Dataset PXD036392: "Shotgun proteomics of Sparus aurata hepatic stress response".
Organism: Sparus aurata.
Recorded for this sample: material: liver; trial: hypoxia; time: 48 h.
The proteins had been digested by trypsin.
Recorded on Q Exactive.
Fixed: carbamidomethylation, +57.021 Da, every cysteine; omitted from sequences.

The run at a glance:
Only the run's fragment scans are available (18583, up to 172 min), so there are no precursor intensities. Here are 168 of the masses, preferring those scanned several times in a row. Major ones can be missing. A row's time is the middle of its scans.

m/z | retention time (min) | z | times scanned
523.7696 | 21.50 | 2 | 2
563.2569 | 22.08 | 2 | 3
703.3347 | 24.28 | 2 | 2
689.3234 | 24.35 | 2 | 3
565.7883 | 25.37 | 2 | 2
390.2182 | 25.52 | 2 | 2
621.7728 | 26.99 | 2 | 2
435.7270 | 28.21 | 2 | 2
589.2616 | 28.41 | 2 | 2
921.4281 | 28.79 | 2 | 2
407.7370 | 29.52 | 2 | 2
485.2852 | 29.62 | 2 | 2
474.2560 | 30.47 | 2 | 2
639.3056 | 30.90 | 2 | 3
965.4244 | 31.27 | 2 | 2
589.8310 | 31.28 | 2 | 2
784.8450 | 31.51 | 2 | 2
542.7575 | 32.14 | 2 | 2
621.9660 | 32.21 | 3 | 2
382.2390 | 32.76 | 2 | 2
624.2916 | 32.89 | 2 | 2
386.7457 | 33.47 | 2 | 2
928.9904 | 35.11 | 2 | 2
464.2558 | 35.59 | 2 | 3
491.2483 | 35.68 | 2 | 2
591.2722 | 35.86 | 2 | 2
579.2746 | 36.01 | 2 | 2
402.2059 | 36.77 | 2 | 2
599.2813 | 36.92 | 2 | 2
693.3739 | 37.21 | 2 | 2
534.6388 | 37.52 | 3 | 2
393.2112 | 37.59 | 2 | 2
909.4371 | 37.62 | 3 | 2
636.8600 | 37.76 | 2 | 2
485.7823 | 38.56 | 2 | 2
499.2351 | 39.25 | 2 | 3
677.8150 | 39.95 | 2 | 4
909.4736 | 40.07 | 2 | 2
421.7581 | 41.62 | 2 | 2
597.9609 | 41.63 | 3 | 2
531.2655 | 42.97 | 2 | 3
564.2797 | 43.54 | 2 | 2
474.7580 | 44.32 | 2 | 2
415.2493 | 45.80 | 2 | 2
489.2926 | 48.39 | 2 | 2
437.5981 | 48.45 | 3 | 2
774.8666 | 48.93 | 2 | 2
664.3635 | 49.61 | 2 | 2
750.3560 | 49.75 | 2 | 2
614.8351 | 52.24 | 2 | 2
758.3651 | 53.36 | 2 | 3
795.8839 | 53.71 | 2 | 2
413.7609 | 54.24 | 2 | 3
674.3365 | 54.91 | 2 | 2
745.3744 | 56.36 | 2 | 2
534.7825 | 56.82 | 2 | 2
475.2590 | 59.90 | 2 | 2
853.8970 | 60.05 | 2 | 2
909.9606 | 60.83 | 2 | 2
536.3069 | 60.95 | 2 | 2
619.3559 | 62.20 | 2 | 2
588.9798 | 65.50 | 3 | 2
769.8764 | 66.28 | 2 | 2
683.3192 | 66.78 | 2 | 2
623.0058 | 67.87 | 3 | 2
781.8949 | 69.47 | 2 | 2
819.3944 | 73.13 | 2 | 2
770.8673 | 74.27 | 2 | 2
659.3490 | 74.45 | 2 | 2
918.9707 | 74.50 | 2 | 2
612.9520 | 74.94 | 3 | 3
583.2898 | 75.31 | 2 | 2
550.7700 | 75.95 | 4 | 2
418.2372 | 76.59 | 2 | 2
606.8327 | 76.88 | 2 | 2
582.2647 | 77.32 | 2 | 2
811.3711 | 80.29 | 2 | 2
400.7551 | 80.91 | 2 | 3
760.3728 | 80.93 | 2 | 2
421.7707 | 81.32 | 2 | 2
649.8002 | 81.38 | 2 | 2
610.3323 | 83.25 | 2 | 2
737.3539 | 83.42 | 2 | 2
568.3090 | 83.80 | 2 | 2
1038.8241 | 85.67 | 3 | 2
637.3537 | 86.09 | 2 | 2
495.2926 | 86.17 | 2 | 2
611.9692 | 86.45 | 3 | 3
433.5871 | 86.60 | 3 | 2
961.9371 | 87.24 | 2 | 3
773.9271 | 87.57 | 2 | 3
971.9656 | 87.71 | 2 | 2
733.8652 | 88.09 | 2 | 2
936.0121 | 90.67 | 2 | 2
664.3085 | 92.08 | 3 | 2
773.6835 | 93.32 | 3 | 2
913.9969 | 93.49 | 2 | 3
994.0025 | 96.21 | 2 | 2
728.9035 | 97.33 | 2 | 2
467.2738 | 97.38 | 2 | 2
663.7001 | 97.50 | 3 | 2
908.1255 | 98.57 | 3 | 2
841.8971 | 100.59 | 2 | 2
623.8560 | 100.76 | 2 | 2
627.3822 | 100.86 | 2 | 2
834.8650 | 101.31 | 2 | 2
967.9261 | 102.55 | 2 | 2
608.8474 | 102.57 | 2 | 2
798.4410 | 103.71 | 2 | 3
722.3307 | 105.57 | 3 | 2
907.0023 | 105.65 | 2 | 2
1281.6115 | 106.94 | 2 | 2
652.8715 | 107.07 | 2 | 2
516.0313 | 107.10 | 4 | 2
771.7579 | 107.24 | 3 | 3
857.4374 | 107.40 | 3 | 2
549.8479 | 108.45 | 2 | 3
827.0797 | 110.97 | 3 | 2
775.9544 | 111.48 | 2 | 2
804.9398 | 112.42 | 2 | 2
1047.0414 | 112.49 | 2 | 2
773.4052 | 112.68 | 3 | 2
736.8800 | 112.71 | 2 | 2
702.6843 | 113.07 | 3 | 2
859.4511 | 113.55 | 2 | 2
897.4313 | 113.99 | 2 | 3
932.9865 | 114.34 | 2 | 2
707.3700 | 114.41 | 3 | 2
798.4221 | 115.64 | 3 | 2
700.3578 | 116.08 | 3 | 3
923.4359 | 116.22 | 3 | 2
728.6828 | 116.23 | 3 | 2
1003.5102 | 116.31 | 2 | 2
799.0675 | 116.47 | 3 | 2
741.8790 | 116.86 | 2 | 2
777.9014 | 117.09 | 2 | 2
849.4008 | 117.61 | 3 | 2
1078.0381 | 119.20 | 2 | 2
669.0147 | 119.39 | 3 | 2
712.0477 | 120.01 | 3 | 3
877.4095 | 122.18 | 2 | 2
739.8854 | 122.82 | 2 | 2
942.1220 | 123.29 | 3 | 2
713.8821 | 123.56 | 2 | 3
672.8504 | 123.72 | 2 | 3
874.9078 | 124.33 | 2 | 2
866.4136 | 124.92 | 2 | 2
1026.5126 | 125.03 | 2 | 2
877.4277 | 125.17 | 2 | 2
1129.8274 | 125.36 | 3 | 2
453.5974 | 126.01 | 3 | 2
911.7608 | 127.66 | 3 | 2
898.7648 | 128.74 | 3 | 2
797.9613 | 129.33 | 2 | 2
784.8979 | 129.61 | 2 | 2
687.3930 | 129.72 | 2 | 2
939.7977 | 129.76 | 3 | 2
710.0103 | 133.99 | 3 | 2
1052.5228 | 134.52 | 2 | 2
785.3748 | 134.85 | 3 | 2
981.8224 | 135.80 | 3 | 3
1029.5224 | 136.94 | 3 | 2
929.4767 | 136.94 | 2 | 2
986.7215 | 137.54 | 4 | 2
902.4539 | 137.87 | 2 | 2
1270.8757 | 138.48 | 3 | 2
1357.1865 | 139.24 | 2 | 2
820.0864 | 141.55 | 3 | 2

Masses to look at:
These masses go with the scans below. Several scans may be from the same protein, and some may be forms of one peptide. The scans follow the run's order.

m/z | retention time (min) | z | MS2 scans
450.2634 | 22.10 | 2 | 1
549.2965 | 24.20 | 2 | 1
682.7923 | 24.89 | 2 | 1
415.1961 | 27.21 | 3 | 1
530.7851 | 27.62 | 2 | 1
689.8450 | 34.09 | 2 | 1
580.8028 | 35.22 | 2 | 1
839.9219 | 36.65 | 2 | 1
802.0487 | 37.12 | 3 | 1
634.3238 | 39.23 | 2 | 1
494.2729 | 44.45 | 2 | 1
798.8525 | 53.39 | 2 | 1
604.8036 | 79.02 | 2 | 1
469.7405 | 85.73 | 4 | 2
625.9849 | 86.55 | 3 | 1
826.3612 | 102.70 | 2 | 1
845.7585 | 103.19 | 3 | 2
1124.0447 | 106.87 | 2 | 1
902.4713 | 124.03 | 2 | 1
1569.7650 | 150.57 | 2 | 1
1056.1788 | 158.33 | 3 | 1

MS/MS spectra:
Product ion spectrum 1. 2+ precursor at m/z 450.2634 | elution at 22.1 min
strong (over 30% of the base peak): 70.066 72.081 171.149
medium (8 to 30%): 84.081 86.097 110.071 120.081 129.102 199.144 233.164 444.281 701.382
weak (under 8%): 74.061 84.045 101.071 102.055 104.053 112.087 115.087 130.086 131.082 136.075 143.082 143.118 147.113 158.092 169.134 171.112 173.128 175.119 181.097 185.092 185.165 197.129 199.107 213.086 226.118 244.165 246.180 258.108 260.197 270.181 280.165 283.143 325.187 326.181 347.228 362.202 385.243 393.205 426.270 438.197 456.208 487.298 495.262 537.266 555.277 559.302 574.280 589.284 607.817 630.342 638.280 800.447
Interpreted peaks: 70.066 is Imm-P, 72.081 is Imm-V, 74.061 is Imm-T, 84.081 is Imm-K-NH3, 115.087 is internal-AA-CO, 129.102 is y1-H2O, 130.086 is y1-NH3, 143.082 is internal-AA, 143.118 is internal-VA-CO, 147.113 is y1, 171.112 is internal-VA, 171.149 is a2, 181.097 is internal-PT-H2O, 185.092 is internal-DP-CO, 199.107 is internal-PT, 199.144 is b2, 213.086 is internal-DP, 246.180 is y2, 258.108 is internal-AAD, 270.181 is b3, 347.228 is y3, 426.270 is y4-H2O, 444.281 is y4, 559.302 is y5, 630.342 is y6, 701.382 is y7, 800.447 is y8
Leading candidate: VVAADPTVK
Probability correct: 99%
Source protein: Trafficking from ER to golgi regulator (TFG, A0A671V126)

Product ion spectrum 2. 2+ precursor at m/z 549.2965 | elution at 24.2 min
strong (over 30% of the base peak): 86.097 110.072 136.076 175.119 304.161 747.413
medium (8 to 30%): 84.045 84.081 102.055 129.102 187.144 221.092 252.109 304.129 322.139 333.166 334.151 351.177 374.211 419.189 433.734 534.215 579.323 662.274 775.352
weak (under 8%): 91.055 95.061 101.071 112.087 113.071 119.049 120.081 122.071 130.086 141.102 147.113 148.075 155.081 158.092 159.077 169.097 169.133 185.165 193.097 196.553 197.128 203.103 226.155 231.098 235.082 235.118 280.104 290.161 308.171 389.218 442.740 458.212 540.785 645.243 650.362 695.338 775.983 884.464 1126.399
Interpreted peaks: 110.072 is Imm-H, 112.087 is Imm-R-NH3, 120.081 is Imm-F, 141.102 is internal-PA-CO, 158.092 is y1-NH3, 159.077 is internal-AS, 169.097 is internal-PA, 175.119 is y1, 235.118 is internal-HP, 252.109 is internal-NH, 333.166 is b3-H2O, 334.151 is b3-NH3, 351.177 is b3, 374.211 is y7++, 433.734 is y8-H2O++, 442.740 is y8++, 540.785 is parent-NH3++, 579.323 is y5, 650.362 is y6, 747.413 is y7
Leading candidate: VNHPASFAVR
Probability correct: 99%
Source protein: Filamin B (FLNB, A0A671XU40)

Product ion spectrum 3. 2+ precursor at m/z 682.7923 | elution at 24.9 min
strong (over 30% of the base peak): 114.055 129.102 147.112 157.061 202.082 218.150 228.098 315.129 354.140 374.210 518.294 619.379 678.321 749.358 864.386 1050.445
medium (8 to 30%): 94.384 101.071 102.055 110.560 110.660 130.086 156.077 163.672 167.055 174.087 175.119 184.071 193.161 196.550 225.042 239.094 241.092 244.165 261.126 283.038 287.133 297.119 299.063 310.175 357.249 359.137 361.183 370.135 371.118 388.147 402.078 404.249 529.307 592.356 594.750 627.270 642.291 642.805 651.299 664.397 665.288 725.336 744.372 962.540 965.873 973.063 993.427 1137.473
Interpreted peaks: 102.055 is Imm-E, 114.055 is b1, 129.102 is y1-H2O, 130.086 is y1-NH3, 147.112 is y1, 174.087 is internal-NS-CO, 184.071 is internal-NS-H2O, 202.082 is internal-NS, 218.150 is y2, 228.098 is b2, 287.133 is a3, 297.119 is b3-H2O, 315.129 is b3, 354.140 is b4-H2O, 388.147 is internal-NSGE, 404.249 is y4, 518.294 is y6, 678.321 is y7, 749.358 is y8, 864.386 is y9, 993.427 is y10, 1050.445 is y11, 1137.473 is y12
Leading candidate: [Acetyl]-ANSGEDACGGSVAK
Probability correct: 99%
Source protein: Caspase-6 (CASP6, A0A671WSW7)

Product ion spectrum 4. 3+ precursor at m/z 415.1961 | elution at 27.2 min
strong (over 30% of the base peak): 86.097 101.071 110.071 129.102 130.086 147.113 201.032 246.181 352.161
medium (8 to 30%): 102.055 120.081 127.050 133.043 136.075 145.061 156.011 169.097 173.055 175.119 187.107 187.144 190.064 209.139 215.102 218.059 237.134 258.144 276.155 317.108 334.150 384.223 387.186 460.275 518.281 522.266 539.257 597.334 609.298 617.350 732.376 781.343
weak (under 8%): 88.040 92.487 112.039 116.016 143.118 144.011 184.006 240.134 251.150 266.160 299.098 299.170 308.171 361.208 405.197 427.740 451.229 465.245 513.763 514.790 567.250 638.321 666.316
Interpreted peaks: 86.097 is Imm-L/I, 88.040 is Imm-D, 110.071 is Imm-H, 127.050 is internal-SG-H2O, 129.102 is y1-H2O, 130.086 is y1-NH3, 133.043 is Imm-C(cam), 145.061 is internal-SG, 147.113 is y1, 173.055 is internal-GD, 187.107 is internal-VD-CO, 190.064 is a2, 209.139 is internal-HV-CO, 215.102 is internal-VD, 218.059 is b2, 237.134 is internal-HV, 240.134 is internal-SGI-H2O, 246.181 is y2, 251.150 is internal-IH, 258.144 is internal-SGI, 299.170 is y5++, 308.171 is internal-GIH, 317.108 is internal-GDSG, 352.161 is internal-HVD, 361.208 is y3, 384.223 is y7++, 427.740 is y8++, 451.229 is internal-HVDV, 460.275 is y4, 465.245 is internal-IHVD, 513.763 is y10++, 597.334 is y5
Leading candidate: GCGDSGIHVDVK
Probability correct: 99%
Source protein: Arsenite methyltransferase (AS3MT, A0A671TYC6)

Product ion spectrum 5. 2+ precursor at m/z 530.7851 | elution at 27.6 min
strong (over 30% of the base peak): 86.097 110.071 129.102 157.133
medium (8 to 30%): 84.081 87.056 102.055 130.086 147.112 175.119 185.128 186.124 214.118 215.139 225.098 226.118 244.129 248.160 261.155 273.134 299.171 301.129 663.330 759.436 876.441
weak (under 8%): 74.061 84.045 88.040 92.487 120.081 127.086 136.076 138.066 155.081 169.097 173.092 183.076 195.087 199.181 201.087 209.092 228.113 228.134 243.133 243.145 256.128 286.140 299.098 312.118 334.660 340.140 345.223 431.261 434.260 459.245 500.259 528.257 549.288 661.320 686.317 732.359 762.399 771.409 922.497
Interpreted peaks: no ion series assigned
Leading candidate: none found

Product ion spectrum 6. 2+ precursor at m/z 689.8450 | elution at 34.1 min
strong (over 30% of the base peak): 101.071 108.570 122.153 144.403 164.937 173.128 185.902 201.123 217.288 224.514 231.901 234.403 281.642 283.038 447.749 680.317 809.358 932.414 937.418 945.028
Interpreted peaks: 101.071 is Imm-Q, 173.128 is a2, 201.123 is b2, 680.317 is y6, 809.358 is y7, 937.418 is y8
Leading candidate: SLAGIQETSSTER
Probability correct: 90%
Source protein: Conserved oligomeric Golgi complex subunit 7 (COG7, A0A671WGS4)

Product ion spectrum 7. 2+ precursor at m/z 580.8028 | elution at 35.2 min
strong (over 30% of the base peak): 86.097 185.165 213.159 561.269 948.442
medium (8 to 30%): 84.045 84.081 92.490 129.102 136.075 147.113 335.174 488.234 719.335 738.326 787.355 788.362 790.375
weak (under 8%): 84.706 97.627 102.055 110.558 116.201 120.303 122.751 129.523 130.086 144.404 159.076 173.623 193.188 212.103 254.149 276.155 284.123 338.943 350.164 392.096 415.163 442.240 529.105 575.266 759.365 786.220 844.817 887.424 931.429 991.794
Interpreted peaks: 84.045 is Imm-E-H2O, 84.081 is Imm-K-NH3, 86.097 is Imm-L/I, 102.055 is Imm-E, 129.102 is y1-H2O, 130.086 is y1-NH3, 147.113 is y1, 159.076 is internal-GT, 185.165 is a2, 213.159 is b2, 284.123 is internal-PEG, 335.174 is y3, 415.163 is internal-PEGM, 561.269 is y5, 719.335 is y7, 790.375 is y8, 948.442 is y10
Leading candidate: VLGTAGTPEGMK
Probability correct: 99%
Source protein: Crystallin, zeta (quinone reductase) (CRYZ, A0A671VR93)
Probably mixed in: TSRPESEVIYSPDEK/3 at m/z 579.62, with 276.155 is y2, 442.240 is b4, 488.234 is y4, 575.266 is y5, 738.326 is y6, 787.355 is b7

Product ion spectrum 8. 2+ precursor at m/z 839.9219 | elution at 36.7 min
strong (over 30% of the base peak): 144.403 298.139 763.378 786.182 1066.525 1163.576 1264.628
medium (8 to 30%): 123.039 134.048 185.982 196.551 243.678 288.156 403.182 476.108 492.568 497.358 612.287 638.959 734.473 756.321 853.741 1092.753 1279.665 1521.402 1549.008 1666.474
Interpreted peaks: 288.156 is a3, 298.139 is b3-H2O, 403.182 is internal-DSVT, 763.378 is y7, 1066.525 is y10, 1163.576 is y11, 1264.628 is y12
Leading candidate: LDSVTPTTTPTESTTK
Probability correct: 90%
Source protein: Trafficking protein particle complex subunit 12 (TRAPPC12, A0A671VWS3)

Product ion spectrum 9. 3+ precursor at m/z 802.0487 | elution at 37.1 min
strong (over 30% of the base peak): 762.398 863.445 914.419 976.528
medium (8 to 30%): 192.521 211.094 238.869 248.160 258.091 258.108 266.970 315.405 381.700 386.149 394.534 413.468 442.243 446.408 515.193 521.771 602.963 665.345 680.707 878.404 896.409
Interpreted peaks: 248.160 is y2, 258.091 is internal-PC, 258.108 is internal-QE, 381.700 is y8++, 386.149 is internal-PCQ, 515.193 is internal-PCQE, 665.345 is y7, 762.398 is y8, 863.445 is y9, 896.409 is b9-H2O, 914.419 is b9, 976.528 is y10
Leading candidate: ALSHTSETSPCQELTPSASATTK
Probability correct: 90%
Source protein: Cordon-bleu WH2 repeat protein like 1 (COBLL1, A0A671XJD6)

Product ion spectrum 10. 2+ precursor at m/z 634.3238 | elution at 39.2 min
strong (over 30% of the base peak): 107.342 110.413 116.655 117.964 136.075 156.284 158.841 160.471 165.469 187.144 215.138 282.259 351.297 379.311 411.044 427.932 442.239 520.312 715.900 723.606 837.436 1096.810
Interpreted peaks: 136.075 is Imm-Y, 187.144 is a2, 215.138 is b2, 520.312 is y4, 837.436 is y7
Leading candidate: ITSESTEPYIK
Probability correct: 90%
Source protein: Apolipoprotein B (APOB, A0A671VIR8)

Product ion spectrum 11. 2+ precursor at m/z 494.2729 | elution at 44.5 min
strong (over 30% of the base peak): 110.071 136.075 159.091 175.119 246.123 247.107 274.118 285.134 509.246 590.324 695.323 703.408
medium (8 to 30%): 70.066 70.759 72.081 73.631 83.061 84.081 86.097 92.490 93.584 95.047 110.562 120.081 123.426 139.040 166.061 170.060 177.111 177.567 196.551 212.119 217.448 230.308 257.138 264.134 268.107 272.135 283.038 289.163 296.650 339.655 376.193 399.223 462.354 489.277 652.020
Interpreted peaks: 86.097 is Imm-L/I, 110.071 is Imm-H, 120.081 is Imm-F, 175.119 is y1, 257.138 is a2, 285.134 is b2, 376.193 is y4, 489.277 is y5, 590.324 is y6, 703.408 is y7
Leading candidate: FHLTIGGSR
Probability correct: 99%
Source protein: Ribosomal protein L15 (RPL15, A0A671W7R3)

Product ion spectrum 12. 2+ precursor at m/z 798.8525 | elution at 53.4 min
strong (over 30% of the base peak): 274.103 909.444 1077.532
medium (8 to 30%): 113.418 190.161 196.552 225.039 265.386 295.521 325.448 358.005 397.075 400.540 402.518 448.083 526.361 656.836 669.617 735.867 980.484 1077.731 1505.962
Interpreted peaks: 274.103 is b3, 909.444 is y8, 980.484 is y9, 1077.532 is y10
Leading candidate: DGTMDPAGTCTTLTR
Probability correct: 90%
Source protein: Sarcosine dehydrogenase, mitochondrial (SARDH, A0A671X3W7)

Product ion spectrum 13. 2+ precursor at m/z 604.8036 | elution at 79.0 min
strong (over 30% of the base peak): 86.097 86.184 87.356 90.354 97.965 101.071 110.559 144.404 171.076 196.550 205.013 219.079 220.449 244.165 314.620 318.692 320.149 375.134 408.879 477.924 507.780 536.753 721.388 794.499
Interpreted peaks: 86.097 is Imm-L/I, 101.071 is Imm-Q, 219.079 is a2, 244.165 is y2, 375.134 is b3, 721.388 is y7
Leading candidate: DMQLGGYTVPK
Probability correct: 90%
Source protein: Cytochrome P450, family 2, subfamily P, polypeptide 6 (LOC115591593, A0A671V956)

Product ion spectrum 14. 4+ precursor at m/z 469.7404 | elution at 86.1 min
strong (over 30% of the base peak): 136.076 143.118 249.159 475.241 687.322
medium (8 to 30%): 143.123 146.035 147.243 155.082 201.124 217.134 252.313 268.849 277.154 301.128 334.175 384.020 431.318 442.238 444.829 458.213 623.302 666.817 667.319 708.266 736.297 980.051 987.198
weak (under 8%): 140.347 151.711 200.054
Interpreted peaks: 136.076 is Imm-Y, 155.082 is internal-GP, 249.159 is a2, 277.154 is b2, 301.128 is internal-HY, 334.175 is b3, 458.213 is y3-NH3, 475.241 is y3, 623.302 is y10++, 666.817 is y11++, 667.319 is y11++ isotope, 687.322 is y5
Leading candidate: YLGLPSEGPFKPDHYR
Probability correct: 90%
Source protein: adenosylhomocysteinase (AHCY, A0A671UQ44)

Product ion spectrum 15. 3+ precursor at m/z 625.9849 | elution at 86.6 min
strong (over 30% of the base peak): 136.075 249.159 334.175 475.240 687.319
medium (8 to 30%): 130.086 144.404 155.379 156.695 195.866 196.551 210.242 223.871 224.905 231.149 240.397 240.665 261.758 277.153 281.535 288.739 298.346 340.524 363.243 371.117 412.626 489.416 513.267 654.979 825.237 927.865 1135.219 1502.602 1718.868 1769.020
Same neutral mass as scan 14, at another charge and at about the same time. Shared peaks include scan 14's b2, b3, y3 and y5.
Interpreted peaks: 136.075 is Imm-Y, 249.159 is a2, 277.153 is b2, 334.175 is b3, 475.240 is y3, 687.319 is y5
Leading candidate: YLGLPSEGPFKPDHYR
Probability correct: 90%
Source protein: adenosylhomocysteinase (AHCY, A0A671UQ44)

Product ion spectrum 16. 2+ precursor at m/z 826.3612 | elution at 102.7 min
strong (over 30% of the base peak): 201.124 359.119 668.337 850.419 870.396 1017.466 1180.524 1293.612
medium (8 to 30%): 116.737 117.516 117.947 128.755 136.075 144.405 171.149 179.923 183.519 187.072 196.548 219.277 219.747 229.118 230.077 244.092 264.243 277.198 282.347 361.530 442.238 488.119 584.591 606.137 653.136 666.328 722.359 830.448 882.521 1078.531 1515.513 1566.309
Interpreted peaks: 136.075 is Imm-Y, 230.077 is b3, 244.092 is internal-GGE, 359.119 is b4, 668.337 is y6, 870.396 is y8, 1017.466 is y9, 1180.524 is y10, 1293.612 is y11
Leading candidate: DGGELYFSDVYSSGR
Probability correct: 90%
Source protein: Arsenite methyltransferase (AS3MT, A0A671TYC6)

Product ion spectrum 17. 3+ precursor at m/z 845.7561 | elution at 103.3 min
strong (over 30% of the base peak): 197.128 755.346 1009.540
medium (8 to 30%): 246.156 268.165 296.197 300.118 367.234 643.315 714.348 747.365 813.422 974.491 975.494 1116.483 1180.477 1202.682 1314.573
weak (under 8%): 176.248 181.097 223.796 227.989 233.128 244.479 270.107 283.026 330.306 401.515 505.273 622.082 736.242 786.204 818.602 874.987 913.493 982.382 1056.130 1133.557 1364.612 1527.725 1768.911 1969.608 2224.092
Interpreted peaks: 181.097 is y3++, 197.128 is internal-VP, 246.156 is y2, 268.165 is internal-VAP, 296.197 is internal-VPV, 300.118 is internal-PDS, 367.234 is internal-PVVA, 505.273 is y10++, 643.315 is y6, 714.348 is y7, 755.346 is b6, 813.422 is y8, 1009.540 is y10, 1314.573 is b11
Leading candidate: FNDQHIPDSPYLVPVVAPANDAR
Probability correct: 90%
Source protein: Filamin B (FLNB, A0A671XU40)

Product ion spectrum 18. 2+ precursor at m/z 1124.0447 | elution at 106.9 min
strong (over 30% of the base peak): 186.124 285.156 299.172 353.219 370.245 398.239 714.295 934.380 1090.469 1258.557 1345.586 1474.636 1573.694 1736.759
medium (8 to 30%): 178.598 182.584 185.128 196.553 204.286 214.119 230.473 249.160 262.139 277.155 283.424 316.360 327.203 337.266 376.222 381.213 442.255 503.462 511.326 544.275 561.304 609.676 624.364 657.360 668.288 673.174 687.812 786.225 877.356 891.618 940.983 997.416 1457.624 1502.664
Interpreted peaks: 185.128 is b2, 186.124 is internal-NV-CO, 214.119 is internal-NV, 249.160 is internal-LY-CO, 262.139 is y2, 277.155 is internal-LY, 285.156 is internal-ANV, 299.172 is b3, 327.203 is internal-NVL, 370.245 is a4, 376.222 is internal-VLY, 381.213 is b4-NH3, 398.239 is b4, 511.326 is b5, 657.360 is b6-NH3, 714.295 is y6, 877.356 is y7, 934.380 is y8, 1090.469 is y10, 1258.557 is y12, 1345.586 is y13, 1474.636 is y14, 1573.694 is y15, 1736.759 is y16
Leading candidate: IANVLYVESPAGVGYSYSDDK
Probability correct: 99%
Source protein: Carboxypeptidase (si:ch211-122f10.4, A0A671UEE7)

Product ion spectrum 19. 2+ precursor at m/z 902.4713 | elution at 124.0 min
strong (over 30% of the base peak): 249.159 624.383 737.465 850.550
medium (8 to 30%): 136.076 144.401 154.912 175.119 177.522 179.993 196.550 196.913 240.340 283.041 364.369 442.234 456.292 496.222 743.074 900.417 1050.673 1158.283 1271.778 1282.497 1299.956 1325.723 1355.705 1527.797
Interpreted peaks: 136.076 is Imm-Y, 175.119 is y1, 249.159 is a2, 456.292 is y4, 624.383 is y6, 737.465 is y7, 850.550 is y8, 1050.673 is y10, 1325.723 is y12
Leading candidate: YIDSDCSLLLPAPLAR
Probability correct: 99%
Source protein: Zgc:64106 (zgc:64106, A0A671U413)

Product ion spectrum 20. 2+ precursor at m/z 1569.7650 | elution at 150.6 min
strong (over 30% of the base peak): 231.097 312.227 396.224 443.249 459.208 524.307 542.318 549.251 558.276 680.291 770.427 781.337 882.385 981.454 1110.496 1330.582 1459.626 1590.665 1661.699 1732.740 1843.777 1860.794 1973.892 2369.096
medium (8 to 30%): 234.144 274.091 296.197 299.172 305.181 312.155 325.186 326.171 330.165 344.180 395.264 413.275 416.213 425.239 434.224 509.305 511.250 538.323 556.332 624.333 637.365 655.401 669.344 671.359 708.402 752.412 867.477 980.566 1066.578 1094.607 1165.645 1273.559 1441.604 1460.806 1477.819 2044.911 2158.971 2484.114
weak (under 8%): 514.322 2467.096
Interpreted peaks: 231.097 is internal-TE, 234.144 is y2, 299.172 is internal-INA, 305.181 is y3, 312.155 is internal-VTE-H2O, 312.227 is b3, 325.186 is internal-PIN, 326.171 is internal-IDP, 330.165 is internal-VTE, 344.180 is internal-TEI, 395.264 is b4-H2O, 396.224 is internal-PINA, 413.275 is b4, 416.213 is y4-H2O, 434.224 is y4, 443.249 is internal-IVTE, 459.208 is internal-TEID, 509.305 is internal-PINAL, 514.322 is a5, 524.307 is b5-H2O, 542.318 is b5, 549.251 is y5, 637.365 is internal-PINALQ, 655.401 is b6, 680.291 is y6, 752.412 is b7-H2O, 770.427 is b7, 781.337 is y7, 867.477 is b8, 882.385 is y8, 980.566 is b9, 981.454 is y9, 1094.607 is b10, 1110.496 is y10, 1165.645 is b11, 1273.559 is y11, 1330.582 is y12, 1441.604 is y13-H2O, 1459.626 is y13, 1460.806 is b14-NH3, 1477.819 is b14, 1590.665 is y14, 1661.699 is y15, 1732.740 is y16, 1843.777 is y17-NH3, 1860.794 is y17, 1973.892 is y18, 2044.911 is y19, 2158.971 is y20, 2369.096 is y22, 2467.096 is y23-NH3, 2484.114 is y23
Leading candidate: VIVTEIDPINALQAAMEGYEVTTMDEASK
Probability correct: 99%
Source protein: adenosylhomocysteinase (AHCY, A0A671UQ44)

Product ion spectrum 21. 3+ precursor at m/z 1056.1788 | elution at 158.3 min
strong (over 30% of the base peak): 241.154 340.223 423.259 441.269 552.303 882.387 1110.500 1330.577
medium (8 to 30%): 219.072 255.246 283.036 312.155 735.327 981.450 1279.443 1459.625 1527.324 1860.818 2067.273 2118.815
Interpreted peaks: 241.154 is b2, 340.223 is b3, 423.259 is b4-H2O, 441.269 is b4, 552.303 is b5-H2O, 882.387 is y8, 981.450 is y9, 1110.500 is y10, 1330.577 is y12, 1459.625 is y13, 1860.818 is y17
Leading candidate: [Formyl]-VIVTEIDPINALQAAMEGYEVTTMDEASK
Probability correct: 40%
Source protein: adenosylhomocysteinase (AHCY, A0A671UQ44), if the peptide is right

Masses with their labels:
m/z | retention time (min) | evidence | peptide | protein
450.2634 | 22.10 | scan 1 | VVAADPTVK | TFG
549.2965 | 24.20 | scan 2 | VNHPASFAVR | FLNB
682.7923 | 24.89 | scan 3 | [Acetyl]-ANSGEDACGGSVAK | CASP6
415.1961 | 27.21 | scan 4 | GCGDSGIHVDVK | AS3MT
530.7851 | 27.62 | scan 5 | no label | -
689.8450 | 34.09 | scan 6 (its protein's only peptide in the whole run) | SLAGIQETSSTER | COG7 (rests on one peptide)
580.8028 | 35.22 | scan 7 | VLGTAGTPEGMK | CRYZ
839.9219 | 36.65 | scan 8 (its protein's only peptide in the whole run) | LDSVTPTTTPTESTTK | TRAPPC12 (rests on one peptide)
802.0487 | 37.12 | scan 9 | ALSHTSETSPCQELTPSASATTK | COBLL1
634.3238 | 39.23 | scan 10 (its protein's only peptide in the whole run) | ITSESTEPYIK | APOB (rests on one peptide)
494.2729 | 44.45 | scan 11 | FHLTIGGSR | RPL15
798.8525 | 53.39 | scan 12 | DGTMDPAGTCTTLTR | SARDH
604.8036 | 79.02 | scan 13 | DMQLGGYTVPK | Cytochrome P450, family 2, subfamily P, polypeptide 6 (A0A671V956)
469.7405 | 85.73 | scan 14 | YLGLPSEGPFKPDHYR | AHCY
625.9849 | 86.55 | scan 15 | YLGLPSEGPFKPDHYR | AHCY
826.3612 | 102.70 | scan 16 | DGGELYFSDVYSSGR | AS3MT
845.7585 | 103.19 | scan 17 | FNDQHIPDSPYLVPVVAPANDAR | FLNB
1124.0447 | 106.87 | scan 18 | IANVLYVESPAGVGYSYSDDK | si:ch211-122f10.4
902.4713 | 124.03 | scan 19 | YIDSDCSLLLPAPLAR | Zgc:64106 (A0A671U413)
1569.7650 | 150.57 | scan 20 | VIVTEIDPINALQAAMEGYEVTTMDEASK | AHCY
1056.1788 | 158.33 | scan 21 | [Formyl]-VIVTEIDPINALQAAMEGYEVTTMDEASK (only a guess) | AHCY, if the peptide is right

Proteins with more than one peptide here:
- Scans 2 and 17: 2 peptides of Filamin B (FLNB, A0A671XU40). These scans cover residues 2267-2289 and 2303-2312 of its 2605 residues.
- Scans 4 and 16: 2 peptides of Arsenite methyltransferase (AS3MT, A0A671TYC6). These scans cover residues 11-22 and 185-199 of its 376 residues.
- Scans 14, 15 and 20: 2 peptides of adenosylhomocysteinase (AHCY, A0A671UQ44). These scans cover residues 240-268 and 417-432 of its 433 residues. Scan 21 may belong here too.